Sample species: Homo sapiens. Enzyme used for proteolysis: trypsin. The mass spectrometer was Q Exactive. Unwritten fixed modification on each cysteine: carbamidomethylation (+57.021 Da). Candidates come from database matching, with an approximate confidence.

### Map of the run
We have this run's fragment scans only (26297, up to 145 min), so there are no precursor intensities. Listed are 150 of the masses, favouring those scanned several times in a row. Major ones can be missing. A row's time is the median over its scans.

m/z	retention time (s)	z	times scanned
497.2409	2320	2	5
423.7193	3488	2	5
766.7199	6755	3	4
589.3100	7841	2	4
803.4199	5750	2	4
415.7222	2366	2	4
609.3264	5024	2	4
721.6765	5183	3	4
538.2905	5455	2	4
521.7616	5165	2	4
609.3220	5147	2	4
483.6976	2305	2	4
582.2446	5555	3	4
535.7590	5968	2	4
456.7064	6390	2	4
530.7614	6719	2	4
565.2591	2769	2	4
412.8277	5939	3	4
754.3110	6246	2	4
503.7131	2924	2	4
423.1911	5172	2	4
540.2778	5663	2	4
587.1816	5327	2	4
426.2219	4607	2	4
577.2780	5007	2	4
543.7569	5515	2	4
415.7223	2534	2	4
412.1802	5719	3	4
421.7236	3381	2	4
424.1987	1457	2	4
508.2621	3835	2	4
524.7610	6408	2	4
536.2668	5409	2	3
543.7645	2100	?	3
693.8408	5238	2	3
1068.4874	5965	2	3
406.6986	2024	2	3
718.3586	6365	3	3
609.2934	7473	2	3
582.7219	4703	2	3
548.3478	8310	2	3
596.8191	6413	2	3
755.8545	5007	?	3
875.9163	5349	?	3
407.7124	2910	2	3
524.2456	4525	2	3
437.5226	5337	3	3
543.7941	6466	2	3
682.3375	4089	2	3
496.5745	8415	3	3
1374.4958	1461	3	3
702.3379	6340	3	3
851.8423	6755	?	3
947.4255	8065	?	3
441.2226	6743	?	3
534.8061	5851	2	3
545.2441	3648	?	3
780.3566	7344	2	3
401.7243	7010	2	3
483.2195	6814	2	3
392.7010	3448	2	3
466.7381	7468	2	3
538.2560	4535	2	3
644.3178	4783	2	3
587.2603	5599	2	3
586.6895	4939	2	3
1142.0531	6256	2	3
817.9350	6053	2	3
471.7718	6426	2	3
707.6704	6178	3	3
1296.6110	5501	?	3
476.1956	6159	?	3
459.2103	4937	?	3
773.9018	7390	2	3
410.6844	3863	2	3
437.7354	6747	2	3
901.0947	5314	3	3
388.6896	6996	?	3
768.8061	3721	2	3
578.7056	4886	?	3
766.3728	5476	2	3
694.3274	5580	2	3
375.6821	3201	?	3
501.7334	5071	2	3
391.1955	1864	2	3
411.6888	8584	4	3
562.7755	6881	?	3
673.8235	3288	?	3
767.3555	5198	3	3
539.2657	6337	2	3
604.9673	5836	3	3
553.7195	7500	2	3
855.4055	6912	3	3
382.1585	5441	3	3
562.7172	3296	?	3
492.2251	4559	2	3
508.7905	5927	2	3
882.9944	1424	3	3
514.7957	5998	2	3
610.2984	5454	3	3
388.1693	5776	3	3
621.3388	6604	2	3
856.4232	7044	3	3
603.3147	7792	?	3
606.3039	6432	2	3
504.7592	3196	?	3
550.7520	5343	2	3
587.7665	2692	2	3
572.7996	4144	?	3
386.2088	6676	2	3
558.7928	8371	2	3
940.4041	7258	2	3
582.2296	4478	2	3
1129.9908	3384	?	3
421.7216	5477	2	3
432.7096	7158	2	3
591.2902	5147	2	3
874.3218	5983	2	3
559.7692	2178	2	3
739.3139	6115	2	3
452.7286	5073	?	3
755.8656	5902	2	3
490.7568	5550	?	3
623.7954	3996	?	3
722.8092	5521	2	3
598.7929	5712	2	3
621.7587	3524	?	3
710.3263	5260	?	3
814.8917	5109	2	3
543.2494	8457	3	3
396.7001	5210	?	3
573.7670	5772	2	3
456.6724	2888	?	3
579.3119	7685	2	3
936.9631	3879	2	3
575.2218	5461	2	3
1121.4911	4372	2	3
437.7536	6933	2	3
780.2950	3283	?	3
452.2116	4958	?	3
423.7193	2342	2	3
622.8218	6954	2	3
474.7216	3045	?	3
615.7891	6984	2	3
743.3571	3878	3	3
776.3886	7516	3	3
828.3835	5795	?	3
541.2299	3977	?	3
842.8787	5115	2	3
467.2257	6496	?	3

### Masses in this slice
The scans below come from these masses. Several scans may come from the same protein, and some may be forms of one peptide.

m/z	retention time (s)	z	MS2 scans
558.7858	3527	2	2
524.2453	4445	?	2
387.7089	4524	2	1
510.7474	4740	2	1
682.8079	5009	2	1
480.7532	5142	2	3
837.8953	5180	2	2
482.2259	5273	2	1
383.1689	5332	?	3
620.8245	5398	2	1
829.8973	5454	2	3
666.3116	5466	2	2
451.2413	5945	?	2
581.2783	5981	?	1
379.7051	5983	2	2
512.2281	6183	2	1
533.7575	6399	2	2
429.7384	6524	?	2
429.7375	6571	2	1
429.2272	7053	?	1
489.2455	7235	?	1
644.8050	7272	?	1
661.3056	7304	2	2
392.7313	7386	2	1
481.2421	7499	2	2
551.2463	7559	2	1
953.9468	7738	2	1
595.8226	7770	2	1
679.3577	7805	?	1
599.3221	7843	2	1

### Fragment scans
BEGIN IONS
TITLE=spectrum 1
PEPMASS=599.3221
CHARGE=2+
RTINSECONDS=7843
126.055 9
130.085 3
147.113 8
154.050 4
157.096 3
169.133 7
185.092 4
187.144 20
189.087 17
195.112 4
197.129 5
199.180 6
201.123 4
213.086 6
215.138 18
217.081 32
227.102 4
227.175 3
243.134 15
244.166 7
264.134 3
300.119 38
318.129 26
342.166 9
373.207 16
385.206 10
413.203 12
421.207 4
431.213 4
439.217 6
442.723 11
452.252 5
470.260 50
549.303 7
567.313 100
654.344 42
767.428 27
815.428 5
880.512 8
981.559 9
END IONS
Best match: SETILSPPPEK
Est. probability: 99%
Close rivals: none
Source protein: Core histone macro-H2A.2 (MACROH2A2, Q9P0M6)
Explained peaks: y1 at 147.113; y3 at 373.207; y4 at 470.260; y5 at 567.313; y6 at 654.344; y7 at 767.428; y8 at 880.512; y9 at 981.559; b2 at 217.081; b3 at 318.129; b4 at 431.213; y1-NH3 at 130.085; y4-H2O at 452.252; y5-H2O at 549.303; b3-H2O at 300.119; b4-H2O at 413.203; a2 at 189.087; int. SP-CO at 157.096; int. SP at 185.092; int. TI-CO at 187.144; int. PP at 195.112; int. TI-H2O at 197.129; int. IL-CO at 199.180; int. LS at 201.123; int. TI at 215.138; int. PE at 227.102; int. IL at 227.175; int. PPPE at 421.207

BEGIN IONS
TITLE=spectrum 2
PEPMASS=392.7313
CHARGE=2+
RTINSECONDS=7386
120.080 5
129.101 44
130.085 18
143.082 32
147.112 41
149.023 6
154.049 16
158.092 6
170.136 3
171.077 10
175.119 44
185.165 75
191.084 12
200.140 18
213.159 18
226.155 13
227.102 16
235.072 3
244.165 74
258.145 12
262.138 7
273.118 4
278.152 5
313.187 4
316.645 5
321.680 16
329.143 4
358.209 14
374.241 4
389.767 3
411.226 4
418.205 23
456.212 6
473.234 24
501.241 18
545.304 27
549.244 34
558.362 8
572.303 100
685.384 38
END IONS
Best match: VLVDNPK
Est. probability: 99%
Close rivals: none
Source protein: Integrin beta-4 (ITGB4, P16144)
Explained peaks: y1 at 147.112; y2 at 244.165; y3 at 358.209; y4 at 473.234; y5 at 572.303; y6 at 685.384; b2 at 213.159; y1-H2O at 129.101; y1-NH3 at 130.085; y2-H2O at 226.155; y4-NH3 at 456.212; a2 at 185.165; int. VDN at 329.143

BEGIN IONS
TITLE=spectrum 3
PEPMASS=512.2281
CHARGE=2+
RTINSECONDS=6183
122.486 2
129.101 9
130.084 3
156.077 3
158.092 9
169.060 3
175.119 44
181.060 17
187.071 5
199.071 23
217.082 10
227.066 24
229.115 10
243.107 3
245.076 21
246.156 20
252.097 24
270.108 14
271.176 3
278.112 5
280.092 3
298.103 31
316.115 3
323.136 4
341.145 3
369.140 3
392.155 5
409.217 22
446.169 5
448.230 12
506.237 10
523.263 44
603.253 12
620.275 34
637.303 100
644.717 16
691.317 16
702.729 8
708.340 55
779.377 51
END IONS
Best match: EDAANNYAR
Est. probability: 99%
Close rivals: none
Source protein: Tubulin alpha-1B chain (TUBA1B, P68363) (or a close relative)
Explained peaks: y1 at 175.119; y2 at 246.156; y3 at 409.217; y4 at 523.263; y5 at 637.303; y6 at 708.340; y7 at 779.377; b2 at 245.076; b3 at 316.115; y1-NH3 at 158.092; y4-NH3 at 506.237; y5-NH3 at 620.275; y6-NH3 at 691.317; b2-H2O at 227.066; b3-H2O at 298.103; b4-H2O at 369.140; a2 at 217.082; int. DA at 187.071; int. NY at 278.112; int. NNY at 392.155

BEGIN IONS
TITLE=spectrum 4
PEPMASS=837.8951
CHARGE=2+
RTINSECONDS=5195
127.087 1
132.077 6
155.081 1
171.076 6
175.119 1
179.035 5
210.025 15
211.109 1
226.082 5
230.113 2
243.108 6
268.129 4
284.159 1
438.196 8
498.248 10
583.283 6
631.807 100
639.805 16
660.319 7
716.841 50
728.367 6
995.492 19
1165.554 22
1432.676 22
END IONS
Best match: NQP[Oxidation]GPP[Oxidation]GPP[Oxidation]GPP[Oxidation]GSAGAR
Est. probability: 35%
Close rivals: none of these, probability 65%
Source protein: Collagen alpha-1(XII) chain (COL12A1, Q99715), if the peptide is right
Explained peaks: y1 at 175.119; y8 at 728.367; y11 at 995.492; y11^2+ at 498.248; y13 at 1165.554; y13^2+ at 583.283; y14^2+ at 631.807; y15^2+ at 660.319; y16 at 1432.676; y16^2+ at 716.841; b2 at 243.108; b2-NH3 at 226.082; int. GP-CO at 127.087; int. GP at 155.081; int. P[Oxidation]G at 171.076; int. PP[Oxidation] at 211.109; int. P[Oxidation]GP at 268.129; int. P[Oxidation]GPP[Oxidation]G at 438.196

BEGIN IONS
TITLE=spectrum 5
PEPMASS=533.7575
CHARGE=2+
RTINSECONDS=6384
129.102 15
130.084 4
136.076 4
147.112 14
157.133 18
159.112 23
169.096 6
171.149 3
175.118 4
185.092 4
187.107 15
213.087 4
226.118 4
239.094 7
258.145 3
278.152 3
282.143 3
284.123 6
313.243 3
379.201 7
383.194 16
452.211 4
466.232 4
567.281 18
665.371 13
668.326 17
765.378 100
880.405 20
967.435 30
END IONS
Best match: VSDPTTSTMK
Est. probability: 99%
Close rivals: none
Source protein: Collagen alpha-1(XII) chain (COL12A1, Q99715)
Explained peaks: y1 at 147.112; y2 at 278.152; y3 at 379.201; y4 at 466.232; y5 at 567.281; y6 at 668.326; y7 at 765.378; y7^2+ at 383.194; y8 at 880.405; y9 at 967.435; b2 at 187.107; y1-H2O at 129.102; y1-NH3 at 130.084; b2-H2O at 169.096; b3-H2O at 284.123; a2 at 159.112; int. DP-CO at 185.092; int. DP at 213.087

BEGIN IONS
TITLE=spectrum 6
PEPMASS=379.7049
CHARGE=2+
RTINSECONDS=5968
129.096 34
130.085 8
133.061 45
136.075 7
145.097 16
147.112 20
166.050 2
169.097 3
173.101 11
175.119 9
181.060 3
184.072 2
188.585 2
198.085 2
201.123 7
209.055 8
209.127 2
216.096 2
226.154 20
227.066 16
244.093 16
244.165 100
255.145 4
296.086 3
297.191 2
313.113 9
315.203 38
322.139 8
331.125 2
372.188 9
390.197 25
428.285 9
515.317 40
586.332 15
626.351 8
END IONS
Best match: DQSIAPK
Est. probability: 99%
Close rivals: none
Source protein: Dolichyl-diphosphooligosaccharide--protein glycosyltransferase subunit 2 (RPN2, P04844)
Explained peaks: y1 at 147.112; y2 at 244.165; y3 at 315.203; y4 at 428.285; y5 at 515.317; b2 at 244.093; b3 at 331.125; y1-NH3 at 130.085; y2-H2O at 226.154; y3-H2O at 297.191; y6-NH3 at 626.351; b2-NH3 at 227.066; b3-H2O at 313.113; a2 at 216.096; int. AP at 169.097; int. SI at 201.123

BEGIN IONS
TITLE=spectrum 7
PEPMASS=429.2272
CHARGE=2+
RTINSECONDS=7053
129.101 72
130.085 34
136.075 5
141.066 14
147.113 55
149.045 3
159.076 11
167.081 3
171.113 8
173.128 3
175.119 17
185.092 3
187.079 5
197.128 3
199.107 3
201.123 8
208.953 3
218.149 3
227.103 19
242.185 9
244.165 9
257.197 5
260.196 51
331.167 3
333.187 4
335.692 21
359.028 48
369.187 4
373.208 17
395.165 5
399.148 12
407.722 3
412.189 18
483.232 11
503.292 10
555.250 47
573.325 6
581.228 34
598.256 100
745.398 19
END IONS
Best match: [Gln->pyro-Glu]-QSRGADLK
Est. probability: 98%
Close rivals: none
Source protein: LIX1-like protein (LIX1L, Q8IVB5)
Explained peaks: y1 at 147.113; y2 at 260.196; y5 at 503.292; b4 at 412.189; b5 at 483.232; b6 at 598.256; y1-H2O at 129.101; y1-NH3 at 130.085; y2-H2O at 242.185; b4-NH3 at 395.165; b6-NH3 at 581.228

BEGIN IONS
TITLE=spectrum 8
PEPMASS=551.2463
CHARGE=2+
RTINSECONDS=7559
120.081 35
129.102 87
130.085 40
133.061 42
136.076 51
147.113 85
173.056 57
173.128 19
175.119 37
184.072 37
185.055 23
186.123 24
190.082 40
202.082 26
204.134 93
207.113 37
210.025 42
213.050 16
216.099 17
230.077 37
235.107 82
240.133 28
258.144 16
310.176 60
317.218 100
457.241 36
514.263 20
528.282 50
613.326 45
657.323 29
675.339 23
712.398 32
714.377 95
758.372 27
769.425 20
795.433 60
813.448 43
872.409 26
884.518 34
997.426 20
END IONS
Best match: NDNTEAFYK
Est. probability: 99%
Close rivals: none
Source protein: DnaJ homolog subfamily C member 3 (DNAJC3, Q13217)
Explained peaks: y1 at 147.113; y2 at 310.176; y3 at 457.241; y4 at 528.282; y5 at 657.323; y6 at 758.372; y7 at 872.409; b2 at 230.077; y1-H2O at 129.102; y1-NH3 at 130.085; b2-NH3 at 213.050; a2 at 202.082; imm(F) at 120.081; imm(Y) at 136.076

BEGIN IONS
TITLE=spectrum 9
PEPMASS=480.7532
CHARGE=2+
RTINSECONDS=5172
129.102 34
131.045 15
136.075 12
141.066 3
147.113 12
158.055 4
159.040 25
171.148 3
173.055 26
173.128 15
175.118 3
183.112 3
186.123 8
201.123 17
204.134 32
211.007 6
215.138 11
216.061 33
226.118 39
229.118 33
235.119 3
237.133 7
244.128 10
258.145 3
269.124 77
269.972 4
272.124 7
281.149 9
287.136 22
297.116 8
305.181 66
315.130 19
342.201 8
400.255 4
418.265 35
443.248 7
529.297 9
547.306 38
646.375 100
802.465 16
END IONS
Best match: [Carbamyl]-DGVVEITGK
Est. probability: 90%
Close rivals: none
Source protein: Heat shock protein beta-1 (HSPB1, P04792)
Explained peaks: y1 at 147.113; y2 at 204.134; y3 at 305.181; y4 at 418.265; y5 at 547.306; y6 at 646.375; y8 at 802.465; b1 at 159.040; b2 at 216.061; b3 at 315.130; y1-H2O at 129.102; y2-H2O at 186.123; y4-H2O at 400.255; y4-NH3^2+ at 201.123; y5-H2O at 529.297; b3-H2O at 297.116; a1 at 131.045; a3 at 287.136; int. IT at 215.138; int. VE at 229.118; int. VEI at 342.201; int. VEIT at 443.248

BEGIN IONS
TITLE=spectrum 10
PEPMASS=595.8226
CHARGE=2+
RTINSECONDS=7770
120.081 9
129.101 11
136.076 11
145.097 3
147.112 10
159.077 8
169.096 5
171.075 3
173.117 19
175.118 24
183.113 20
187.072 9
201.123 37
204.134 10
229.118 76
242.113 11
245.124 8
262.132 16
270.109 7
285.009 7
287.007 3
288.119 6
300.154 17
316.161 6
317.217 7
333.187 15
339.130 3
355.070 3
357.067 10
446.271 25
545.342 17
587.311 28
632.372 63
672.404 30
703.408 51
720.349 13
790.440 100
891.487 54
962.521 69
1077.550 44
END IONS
Best match: IDATSASVLASR
Est. probability: 99%
Close rivals: none
Source protein: Protein disulfide-isomerase A4 (PDIA4, P13667)
Explained peaks: y1 at 175.118; y3 at 333.187; y4 at 446.271; y5 at 545.342; y6 at 632.372; y7 at 703.408; y8 at 790.440; y9 at 891.487; y10 at 962.521; y11 at 1077.550; b2 at 229.118; b3 at 300.154; y2-NH3 at 245.124; y3-NH3 at 316.161; a2 at 201.123; prec-NH3^2+ at 587.311; int. SA at 159.077; int. DA at 187.072; int. DAT-H2O at 270.109; int. DAT at 288.119

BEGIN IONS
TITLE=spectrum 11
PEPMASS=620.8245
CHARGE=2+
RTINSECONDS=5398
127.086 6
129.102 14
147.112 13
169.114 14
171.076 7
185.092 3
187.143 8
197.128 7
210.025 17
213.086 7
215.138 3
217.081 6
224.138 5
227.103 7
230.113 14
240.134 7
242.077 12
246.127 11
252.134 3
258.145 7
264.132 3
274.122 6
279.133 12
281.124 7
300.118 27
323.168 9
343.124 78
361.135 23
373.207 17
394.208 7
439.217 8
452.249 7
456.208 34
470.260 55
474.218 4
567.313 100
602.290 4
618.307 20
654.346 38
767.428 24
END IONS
Relative to scan 1, the neutral mass is about 43.00 Da heavier. The peaks in common include that scan's y1, y3, y4, y5, y6 and y7. Shifted by that mass: that scan's b3 to 361.135, b4 to 474.218.
Best match: [Carbamyl]-SETILSPPPEK
Est. probability: 90%
Close rivals: none
Source protein: Core histone macro-H2A.2 (MACROH2A2, Q9P0M6)
Explained peaks: y1 at 147.112; y3 at 373.207; y4 at 470.260; y5 at 567.313; y6 at 654.346; y7 at 767.428; b3 at 361.135; b4 at 474.218; y1-H2O at 129.102; y2-H2O at 258.145; y4-H2O at 452.249; b2-H2O at 242.077; b3-H2O at 343.124; b4-H2O at 456.208; int. SP at 185.092; int. TI-CO at 187.143; int. TI-H2O at 197.128; int. TI at 215.138; int. PE at 227.103

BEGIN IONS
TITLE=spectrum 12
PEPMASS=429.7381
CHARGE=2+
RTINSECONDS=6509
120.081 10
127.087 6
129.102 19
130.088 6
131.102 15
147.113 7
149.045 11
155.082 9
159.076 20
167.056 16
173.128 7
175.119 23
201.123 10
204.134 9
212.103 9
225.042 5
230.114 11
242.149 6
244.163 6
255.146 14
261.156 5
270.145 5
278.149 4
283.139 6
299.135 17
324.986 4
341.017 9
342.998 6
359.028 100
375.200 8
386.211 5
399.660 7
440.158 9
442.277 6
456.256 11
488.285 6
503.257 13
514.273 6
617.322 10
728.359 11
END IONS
Best match: IQEINNK
Est. probability: 90%
Close rivals: none
Source protein: Laminin subunit alpha-4 (LAMA4, Q16363)
Explained peaks: y1 at 147.113; y2 at 261.156; y3 at 375.200; y4 at 488.285; y5 at 617.322; b2 at 242.149; y1-H2O at 129.102; y1-NH3 at 130.088; y6-NH3 at 728.359

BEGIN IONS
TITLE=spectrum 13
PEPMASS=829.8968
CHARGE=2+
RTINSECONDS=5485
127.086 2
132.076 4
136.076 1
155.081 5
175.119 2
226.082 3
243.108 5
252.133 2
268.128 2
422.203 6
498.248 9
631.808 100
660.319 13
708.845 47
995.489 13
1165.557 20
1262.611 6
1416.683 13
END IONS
Best match: NQPGPP[Oxidation]GPP[Oxidation]GPP[Oxidation]GSAGAR
Est. probability: 30%
Close rivals: none of these, probability 70%
Source protein: Collagen alpha-1(XII) chain (COL12A1, Q99715), if the peptide is right
Explained peaks: y1 at 175.119; y11 at 995.489; y11^2+ at 498.248; y13 at 1165.557; y14 at 1262.611; y14^2+ at 631.808; y15^2+ at 660.319; y16 at 1416.683; y16^2+ at 708.845; b2 at 243.108; b2-NH3 at 226.082; int. PG-CO at 127.086; int. PG at 155.081; int. PGP at 252.133; int. GPP[Oxidation] at 268.128; int. PGPP[Oxidation]G at 422.203

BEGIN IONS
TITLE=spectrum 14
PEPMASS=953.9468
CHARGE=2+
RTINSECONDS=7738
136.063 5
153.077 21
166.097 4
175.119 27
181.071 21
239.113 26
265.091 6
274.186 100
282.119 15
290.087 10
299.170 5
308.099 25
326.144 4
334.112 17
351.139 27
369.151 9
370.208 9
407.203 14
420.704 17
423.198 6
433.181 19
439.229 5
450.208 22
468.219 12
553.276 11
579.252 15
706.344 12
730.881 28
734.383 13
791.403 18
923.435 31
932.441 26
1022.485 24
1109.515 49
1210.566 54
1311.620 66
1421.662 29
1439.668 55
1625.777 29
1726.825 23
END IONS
Best match: [Carbamyl]-HTSVQTTSSGSGPFTDVR
Est. probability: 90%
Close rivals: none
Source protein: Fibronectin (FN1, P02751)
Explained peaks: y1 at 175.119; y2 at 274.186; y6 at 734.383; y7 at 791.403; y10 at 1022.485; y11 at 1109.515; y12 at 1210.566; y13 at 1311.620; y14 at 1439.668; y16 at 1625.777; y17 at 1726.825; b1 at 181.071; b2 at 282.119; b3 at 369.151; b4 at 468.219; y14-H2O at 1421.662; b3-H2O at 351.139; b4-H2O at 450.208; b5-NH3 at 579.252; a1 at 153.077

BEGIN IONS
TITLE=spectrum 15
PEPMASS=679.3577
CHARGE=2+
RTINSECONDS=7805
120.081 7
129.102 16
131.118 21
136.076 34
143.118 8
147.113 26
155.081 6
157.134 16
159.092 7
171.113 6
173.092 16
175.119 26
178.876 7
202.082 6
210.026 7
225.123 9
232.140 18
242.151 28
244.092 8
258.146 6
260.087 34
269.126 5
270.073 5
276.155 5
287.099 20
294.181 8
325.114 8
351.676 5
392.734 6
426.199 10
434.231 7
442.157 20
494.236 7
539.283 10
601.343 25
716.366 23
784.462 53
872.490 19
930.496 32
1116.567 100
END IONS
Best match: LQGETLDQQLGR
Est. probability: 90%
Close rivals: none
Source protein: NPC intracellular cholesterol transporter 1 (NPC1, O15118)
Explained peaks: y1 at 175.119; y2 at 232.140; y5 at 601.343; y6 at 716.366; y8 at 930.496; y10 at 1116.567; b2 at 242.151; b2-NH3 at 225.123

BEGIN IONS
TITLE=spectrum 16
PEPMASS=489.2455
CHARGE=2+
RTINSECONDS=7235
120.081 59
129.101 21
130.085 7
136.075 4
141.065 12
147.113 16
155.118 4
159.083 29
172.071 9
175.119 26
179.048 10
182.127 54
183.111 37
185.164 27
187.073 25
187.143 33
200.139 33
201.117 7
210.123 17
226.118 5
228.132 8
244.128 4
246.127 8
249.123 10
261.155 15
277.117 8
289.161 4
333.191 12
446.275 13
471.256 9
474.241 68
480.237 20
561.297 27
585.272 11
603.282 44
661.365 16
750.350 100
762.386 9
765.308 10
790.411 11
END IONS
Best match: QVFEGQNR
Est. probability: 98%
Close rivals: none
Source protein: Protein ERGIC-53 (LMAN1, P49257)
Explained peaks: y1 at 175.119; y2 at 289.161; y4 at 474.241; y5 at 603.282; y6 at 750.350; b2 at 228.132; y5-H2O at 585.272; b2-H2O at 210.123; a2 at 200.139; prec-H2O^2+ at 480.237; int. FE-CO at 249.123; int. FE at 277.117; imm(F) at 120.081

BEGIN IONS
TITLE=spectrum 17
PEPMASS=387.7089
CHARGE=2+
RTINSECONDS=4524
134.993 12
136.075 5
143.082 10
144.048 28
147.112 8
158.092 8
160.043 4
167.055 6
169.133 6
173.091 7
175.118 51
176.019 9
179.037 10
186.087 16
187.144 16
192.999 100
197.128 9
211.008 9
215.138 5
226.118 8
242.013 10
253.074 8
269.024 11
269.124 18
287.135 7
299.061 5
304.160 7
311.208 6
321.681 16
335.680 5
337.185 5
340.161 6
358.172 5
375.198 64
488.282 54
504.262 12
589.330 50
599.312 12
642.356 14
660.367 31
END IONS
Best match: QGTLAER
Est. probability: 98%
Close rivals: none
Source protein: Succinyl-CoA:3-ketoacid coenzyme A transferase 1, mitochondrial (OXCT1, P55809) (or a close relative)
Explained peaks: y1 at 175.118; y2 at 304.160; y3 at 375.198; y4 at 488.282; y5 at 589.330; b2 at 186.087; b3 at 287.135; y3-NH3 at 358.172; b3-H2O at 269.124; a2 at 158.092; int. TL-CO at 187.144; int. TL-H2O at 197.128; int. TL at 215.138

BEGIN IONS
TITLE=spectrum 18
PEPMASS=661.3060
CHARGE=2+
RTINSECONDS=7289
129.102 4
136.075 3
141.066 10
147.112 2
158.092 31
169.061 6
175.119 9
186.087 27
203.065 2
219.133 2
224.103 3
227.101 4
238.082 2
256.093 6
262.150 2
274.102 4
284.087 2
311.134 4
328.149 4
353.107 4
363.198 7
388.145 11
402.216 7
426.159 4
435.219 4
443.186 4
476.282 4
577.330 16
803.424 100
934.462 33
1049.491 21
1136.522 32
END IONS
Best match: NASDMPETITSR
Est. probability: 99%
Close rivals: none
Source protein: Signal peptide peptidase (HM13, Q8TCT9)
Explained peaks: y1 at 175.119; y2 at 262.150; y3 at 363.198; y4 at 476.282; y5 at 577.330; y7 at 803.424; y7^2+ at 402.216; y8 at 934.462; y9 at 1049.491; y10 at 1136.522; b2 at 186.087; b4 at 388.145; b2-NH3 at 169.061; b3-NH3 at 256.093; a2 at 158.092; int. SD at 203.065; int. PE at 227.101; int. ASD at 274.102; int. PET at 328.149

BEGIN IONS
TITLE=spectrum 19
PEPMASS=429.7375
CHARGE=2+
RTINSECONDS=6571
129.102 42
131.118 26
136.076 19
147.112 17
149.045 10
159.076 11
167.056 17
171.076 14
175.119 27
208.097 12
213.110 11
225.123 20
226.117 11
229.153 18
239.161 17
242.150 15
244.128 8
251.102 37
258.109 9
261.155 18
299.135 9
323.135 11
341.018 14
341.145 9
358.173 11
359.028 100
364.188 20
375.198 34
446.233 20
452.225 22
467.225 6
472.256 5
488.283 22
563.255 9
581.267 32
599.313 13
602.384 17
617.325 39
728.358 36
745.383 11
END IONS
The same precursor as scan 12. Recurring here: scan 12's b2, y1, y2, y3, y4 and y5.
Best match: IQEINNK
Est. probability: 99%
Close rivals: none
Source protein: Laminin subunit alpha-4 (LAMA4, Q16363)
Explained peaks: y1 at 147.112; y2 at 261.155; y3 at 375.198; y4 at 488.283; y5 at 617.325; y6 at 745.383; b2 at 242.150; y1-H2O at 129.102; y2-NH3 at 244.128; y3-NH3 at 358.173; y5-H2O at 599.313; y6-NH3 at 728.358; y6-H2O^2+ at 364.188; b2-NH3 at 225.123

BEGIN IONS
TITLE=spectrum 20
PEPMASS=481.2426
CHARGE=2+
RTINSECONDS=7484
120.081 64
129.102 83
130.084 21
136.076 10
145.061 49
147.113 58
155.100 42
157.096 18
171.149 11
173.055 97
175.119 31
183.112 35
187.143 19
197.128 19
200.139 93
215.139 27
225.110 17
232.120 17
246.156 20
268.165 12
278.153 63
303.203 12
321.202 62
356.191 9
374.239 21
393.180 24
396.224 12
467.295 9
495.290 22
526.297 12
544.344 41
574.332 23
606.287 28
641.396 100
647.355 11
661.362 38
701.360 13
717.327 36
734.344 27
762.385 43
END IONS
Best match: NLQNVDMK
Est. probability: 99%
Close rivals: none
Source protein: CD44 antigen (CD44, P16070)
Explained peaks: y1 at 147.113; y2 at 278.153; y3 at 393.180; y5 at 606.287; y6 at 734.344; b3 at 356.191; y1-H2O at 129.102; y1-NH3 at 130.084; y6-NH3 at 717.327; a2 at 200.139

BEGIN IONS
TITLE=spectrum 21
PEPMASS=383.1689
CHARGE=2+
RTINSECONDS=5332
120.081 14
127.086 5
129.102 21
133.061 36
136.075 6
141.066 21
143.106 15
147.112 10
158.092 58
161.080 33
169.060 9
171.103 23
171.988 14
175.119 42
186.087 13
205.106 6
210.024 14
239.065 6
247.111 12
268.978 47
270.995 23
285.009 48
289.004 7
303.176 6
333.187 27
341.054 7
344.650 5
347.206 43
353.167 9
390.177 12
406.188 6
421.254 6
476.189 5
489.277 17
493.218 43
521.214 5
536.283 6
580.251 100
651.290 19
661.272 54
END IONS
Best match: NASCGTR
Est. probability: 95%
Close rivals: none
Source protein: Protein transport protein Sec61 subunit beta (SEC61B, P60468)
Explained peaks: y1 at 175.119; y3 at 333.187; y4 at 493.218; y4^2+ at 247.111; y5 at 580.251; y6 at 651.290; b2 at 186.087; y4-NH3 at 476.189; b2-NH3 at 169.060; a2 at 158.092

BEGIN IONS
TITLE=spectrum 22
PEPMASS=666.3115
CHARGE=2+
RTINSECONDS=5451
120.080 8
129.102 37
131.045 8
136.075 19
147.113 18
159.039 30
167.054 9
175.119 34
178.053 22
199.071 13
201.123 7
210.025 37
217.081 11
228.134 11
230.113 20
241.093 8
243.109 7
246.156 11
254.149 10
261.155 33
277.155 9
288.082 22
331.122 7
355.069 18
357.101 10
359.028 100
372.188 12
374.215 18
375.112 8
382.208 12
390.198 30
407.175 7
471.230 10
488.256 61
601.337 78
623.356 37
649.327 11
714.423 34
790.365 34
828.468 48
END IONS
Best match: [Carbamyl]-DESENLLNQAR
Est. probability: 90%
Close rivals: none
Source protein: Laminin subunit alpha-4 (LAMA4, Q16363)
Explained peaks: y1 at 175.119; y2 at 246.156; y3 at 374.215; y4 at 488.256; y5 at 601.337; y6 at 714.423; y7 at 828.468; b1 at 159.039; b2 at 288.082; b3 at 375.112; y4-NH3 at 471.230; b3-H2O at 357.101; a1 at 131.045; int. ES-H2O at 199.071; int. ES at 217.081; int. NL at 228.134; int. NQ at 243.109; int. SEN at 331.122

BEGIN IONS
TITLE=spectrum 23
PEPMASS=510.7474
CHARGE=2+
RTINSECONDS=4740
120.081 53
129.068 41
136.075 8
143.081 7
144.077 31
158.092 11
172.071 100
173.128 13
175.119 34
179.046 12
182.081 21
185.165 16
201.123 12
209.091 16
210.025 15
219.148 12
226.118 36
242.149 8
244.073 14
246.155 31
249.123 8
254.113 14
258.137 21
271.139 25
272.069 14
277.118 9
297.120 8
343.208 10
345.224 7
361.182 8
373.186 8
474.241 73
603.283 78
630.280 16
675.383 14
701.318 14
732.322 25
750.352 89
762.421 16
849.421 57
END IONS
Relative to scan 16, this peptide measures about 43.00 Da heavier. The peaks in common include scan 16's y1, y4, y5 and y6. Shifted by that mass: scan 16's b2 to 271.139.
Best match: [Carbamyl]-QVFEGQNR
Est. probability: 85%
Close rivals: none of these, probability 15%
Source protein: Protein ERGIC-53 (LMAN1, P49257)
Explained peaks: y1 at 175.119; y4 at 474.241; y5 at 603.283; y6 at 750.352; y7 at 849.421; b1 at 172.071; b2 at 271.139; y1-NH3 at 158.092; b2-NH3 at 254.113; a1 at 144.077; int. FE-CO at 249.123; int. FE at 277.118; imm(F) at 120.081

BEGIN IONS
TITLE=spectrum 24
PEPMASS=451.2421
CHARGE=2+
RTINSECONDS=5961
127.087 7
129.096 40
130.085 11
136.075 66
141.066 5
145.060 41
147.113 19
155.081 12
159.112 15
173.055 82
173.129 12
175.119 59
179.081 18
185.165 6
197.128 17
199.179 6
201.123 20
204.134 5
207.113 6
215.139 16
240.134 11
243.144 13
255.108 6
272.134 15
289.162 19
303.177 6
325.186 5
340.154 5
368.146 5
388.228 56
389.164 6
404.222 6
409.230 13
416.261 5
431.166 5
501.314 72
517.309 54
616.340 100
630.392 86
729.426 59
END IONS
Best match: GDLDINVR
Est. probability: 95%
Close rivals: none
Source protein: Bridge-like lipid transfer protein family member 2 (BLTP2, Q14667)
Explained peaks: y1 at 175.119; y3 at 388.228; y4 at 501.314; y5 at 616.340; y6 at 729.426; b2 at 173.055; a2 at 145.060

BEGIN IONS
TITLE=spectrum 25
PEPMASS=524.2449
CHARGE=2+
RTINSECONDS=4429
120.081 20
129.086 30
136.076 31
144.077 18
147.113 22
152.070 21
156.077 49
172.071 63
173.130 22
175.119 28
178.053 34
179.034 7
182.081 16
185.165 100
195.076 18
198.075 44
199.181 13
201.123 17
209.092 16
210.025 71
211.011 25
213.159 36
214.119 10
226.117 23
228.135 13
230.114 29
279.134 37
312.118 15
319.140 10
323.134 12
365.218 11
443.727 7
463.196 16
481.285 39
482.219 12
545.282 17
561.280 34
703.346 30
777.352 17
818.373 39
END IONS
Best match: TQDGTAQGNR
Est. probability: 90%
Close rivals: none
Source protein: Integrin beta-4 (ITGB4, P16144)
Explained peaks: y1 at 175.119; y5 at 545.282; y7 at 703.346; y8 at 818.373; b2 at 230.114

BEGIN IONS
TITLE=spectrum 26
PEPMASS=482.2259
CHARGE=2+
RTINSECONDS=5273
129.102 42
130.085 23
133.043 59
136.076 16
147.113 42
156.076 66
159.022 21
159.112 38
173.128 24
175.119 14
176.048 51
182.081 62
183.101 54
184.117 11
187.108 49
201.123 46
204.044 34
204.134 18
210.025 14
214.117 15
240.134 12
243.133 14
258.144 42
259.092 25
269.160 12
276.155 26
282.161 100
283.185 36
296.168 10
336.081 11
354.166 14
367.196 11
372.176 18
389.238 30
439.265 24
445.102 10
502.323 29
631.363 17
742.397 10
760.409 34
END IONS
Best match: [Carbamyl]-CEELLEK
Est. probability: 90%
Close rivals: none
Source protein: Core histone macro-H2A.1 (MACROH2A1, O75367) (or a close relative)
Explained peaks: y1 at 147.113; y2 at 276.155; y3 at 389.238; y4 at 502.323; y5 at 631.363; y6 at 760.409; b1 at 204.044; y1-H2O at 129.102; y1-NH3 at 130.085; y2-H2O at 258.144; y6-H2O at 742.397; a1 at 176.048; int. EEL-H2O at 354.166; int. EEL at 372.176; imm(C(cam)) at 133.043

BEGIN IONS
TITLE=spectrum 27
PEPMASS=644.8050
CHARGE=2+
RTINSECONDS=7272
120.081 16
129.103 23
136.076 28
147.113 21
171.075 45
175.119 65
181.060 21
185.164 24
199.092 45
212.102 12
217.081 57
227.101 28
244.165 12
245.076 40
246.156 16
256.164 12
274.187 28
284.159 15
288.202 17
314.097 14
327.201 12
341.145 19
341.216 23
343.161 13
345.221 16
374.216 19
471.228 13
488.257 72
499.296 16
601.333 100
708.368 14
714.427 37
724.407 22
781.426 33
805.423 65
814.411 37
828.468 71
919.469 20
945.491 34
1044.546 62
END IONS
Against scan 22, the neutral mass is about 43.01 Da lighter. Shared peaks include that scan's y1, y2, y3, y4, y5, y6 and y7. Moved by the same mass: that scan's b2 to 245.076.
Best match: DESENLLNQAR
Est. probability: 90%
Close rivals: none
Source protein: Laminin subunit alpha-4 (LAMA4, Q16363)
Explained peaks: y1 at 175.119; y2 at 246.156; y3 at 374.216; y4 at 488.257; y5 at 601.333; y6 at 714.427; y7 at 828.468; y9 at 1044.546; b2 at 245.076; y4-NH3 at 471.228; b3-H2O at 314.097; a2 at 217.081; int. NLL at 341.216

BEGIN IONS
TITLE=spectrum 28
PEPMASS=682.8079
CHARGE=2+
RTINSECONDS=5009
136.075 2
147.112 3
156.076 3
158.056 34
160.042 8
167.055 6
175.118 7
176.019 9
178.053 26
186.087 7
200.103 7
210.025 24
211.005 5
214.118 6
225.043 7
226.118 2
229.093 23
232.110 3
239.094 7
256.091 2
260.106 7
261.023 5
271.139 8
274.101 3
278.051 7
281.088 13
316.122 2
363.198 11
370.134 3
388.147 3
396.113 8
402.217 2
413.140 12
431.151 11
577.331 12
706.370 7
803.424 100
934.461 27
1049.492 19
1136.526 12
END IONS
Compared with scan 18, the neutral mass is about 43.00 Da heavier. Recurring here: scan 18's y1, y3, y5, y7, y7^2+, y8, y9 and y10. Moved by the same mass: that scan's b2 to 229.093, b4 to 431.151.
Best match: [Carbamyl]-NASDMPETITSR
Est. probability: 90%
Close rivals: none
Source protein: Signal peptide peptidase (HM13, Q8TCT9)
Explained peaks: y1 at 175.118; y3 at 363.198; y5 at 577.331; y6 at 706.370; y7 at 803.424; y7^2+ at 402.217; y8 at 934.461; y9 at 1049.492; y10 at 1136.526; b1 at 158.056; b2 at 229.093; b3 at 316.122; b4 at 431.151; b4-H2O at 413.140; int. ASD-H2O at 256.091; int. ASD at 274.101

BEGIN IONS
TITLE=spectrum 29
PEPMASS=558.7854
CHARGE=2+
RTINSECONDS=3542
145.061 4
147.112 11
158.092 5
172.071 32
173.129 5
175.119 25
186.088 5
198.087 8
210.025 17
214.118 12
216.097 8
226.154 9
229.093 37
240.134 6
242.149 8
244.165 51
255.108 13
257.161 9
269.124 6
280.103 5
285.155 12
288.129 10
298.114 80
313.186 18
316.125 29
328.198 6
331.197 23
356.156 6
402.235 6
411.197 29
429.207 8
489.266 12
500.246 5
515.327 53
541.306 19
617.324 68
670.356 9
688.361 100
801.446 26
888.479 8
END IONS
Best match: [Carbamyl]-GAGSIAGASASPK
Est. probability: 90%
Close rivals: none
Source protein: Desmoplakin (DSP, P15924)
Explained peaks: y1 at 147.112; y2 at 244.165; y3 at 331.197; y4 at 402.235; y5 at 489.266; y7 at 617.324; y8 at 688.361; y9 at 801.446; y10 at 888.479; b2 at 172.071; b3 at 229.093; b4 at 316.125; b5 at 429.207; b6 at 500.246; y2-H2O at 226.154; y3-H2O at 313.186; y8-H2O at 670.356; b4-H2O at 298.114; b5-H2O at 411.197; a4 at 288.129; int. GS at 145.061; int. AGS-H2O at 198.087; int. AGS at 216.097; int. IAG at 242.149

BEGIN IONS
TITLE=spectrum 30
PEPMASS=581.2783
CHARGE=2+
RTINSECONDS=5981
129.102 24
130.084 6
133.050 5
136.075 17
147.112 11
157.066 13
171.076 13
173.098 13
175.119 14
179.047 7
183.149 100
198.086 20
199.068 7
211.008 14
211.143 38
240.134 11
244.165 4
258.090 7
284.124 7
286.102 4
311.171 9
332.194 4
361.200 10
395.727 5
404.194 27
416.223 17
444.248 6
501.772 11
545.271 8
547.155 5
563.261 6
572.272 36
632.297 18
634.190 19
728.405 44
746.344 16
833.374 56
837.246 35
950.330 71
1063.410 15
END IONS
Best match: QSISNSESGPR
Est. probability: 99%
Close rivals: none
Source protein: NADPH oxidase 2 (CYBB, P04839)
Explained peaks: y1 at 175.119; y4 at 416.223; y5 at 545.271; y6 at 632.297; b7 at 746.344; b8 at 833.374; b2-H2O at 198.086; b2-NH3 at 199.068; b3-H2O at 311.171; prec-H2O^2+ at 572.272

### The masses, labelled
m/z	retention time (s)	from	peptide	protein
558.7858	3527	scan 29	[Carbamyl]-GAGSIAGASASPK	DSP
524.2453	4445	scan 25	TQDGTAQGNR	ITGB4
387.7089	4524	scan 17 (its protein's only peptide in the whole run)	QGTLAER	OXCT1 (or a close relative) (rests on one peptide)
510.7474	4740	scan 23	[Carbamyl]-QVFEGQNR	LMAN1
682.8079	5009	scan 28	[Carbamyl]-NASDMPETITSR	HM13
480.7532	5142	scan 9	[Carbamyl]-DGVVEITGK	HSPB1
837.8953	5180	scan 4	NQP[Oxidation]GPP[Oxidation]GPP[Oxidation]GPP[Oxidation]GSAGAR (only a guess)	COL12A1, if the peptide is right
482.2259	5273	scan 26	[Carbamyl]-CEELLEK	MACROH2A1 (or a close relative)
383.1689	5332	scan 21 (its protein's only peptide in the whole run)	NASCGTR	SEC61B (rests on one peptide)
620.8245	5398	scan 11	[Carbamyl]-SETILSPPPEK	MACROH2A2
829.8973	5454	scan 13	NQPGPP[Oxidation]GPP[Oxidation]GPP[Oxidation]GSAGAR (only a guess)	COL12A1, if the peptide is right
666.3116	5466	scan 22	[Carbamyl]-DESENLLNQAR	LAMA4
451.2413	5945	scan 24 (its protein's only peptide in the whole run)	GDLDINVR	BLTP2 (rests on one peptide)
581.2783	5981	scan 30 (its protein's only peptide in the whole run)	QSISNSESGPR	CYBB (rests on one peptide)
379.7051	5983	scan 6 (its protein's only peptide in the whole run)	DQSIAPK	RPN2 (rests on one peptide)
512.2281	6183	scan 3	EDAANNYAR	TUBA1B (or a close relative)
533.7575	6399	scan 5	VSDPTTSTMK	COL12A1
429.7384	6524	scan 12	IQEINNK	LAMA4
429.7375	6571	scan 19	IQEINNK	LAMA4
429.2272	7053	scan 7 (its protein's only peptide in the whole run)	[Gln->pyro-Glu]-QSRGADLK	LIX1L (rests on one peptide)
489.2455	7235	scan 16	QVFEGQNR	LMAN1
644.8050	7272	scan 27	DESENLLNQAR	LAMA4
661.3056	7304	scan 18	NASDMPETITSR	HM13
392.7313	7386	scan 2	VLVDNPK	ITGB4
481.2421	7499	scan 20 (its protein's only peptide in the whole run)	NLQNVDMK	CD44 (rests on one peptide)
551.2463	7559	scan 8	NDNTEAFYK	DNAJC3
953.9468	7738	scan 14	[Carbamyl]-HTSVQTTSSGSGPFTDVR	FN1
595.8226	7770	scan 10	IDATSASVLASR	PDIA4
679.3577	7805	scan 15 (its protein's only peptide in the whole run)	LQGETLDQQLGR	NPC1 (rests on one peptide)
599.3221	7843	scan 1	SETILSPPPEK	MACROH2A2

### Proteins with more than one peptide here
- Scans 2 and 25: 2 peptides of Integrin beta-4 (ITGB4, P16144). These scans cover residues 1028-1037 and 1273-1279 of its 1822 residues.
- Scans 12, 19, 22 and 27: 2 peptides of Laminin subunit alpha-4 (LAMA4, Q16363). These scans cover residues 395-401 and 667-677 of its 1823 residues.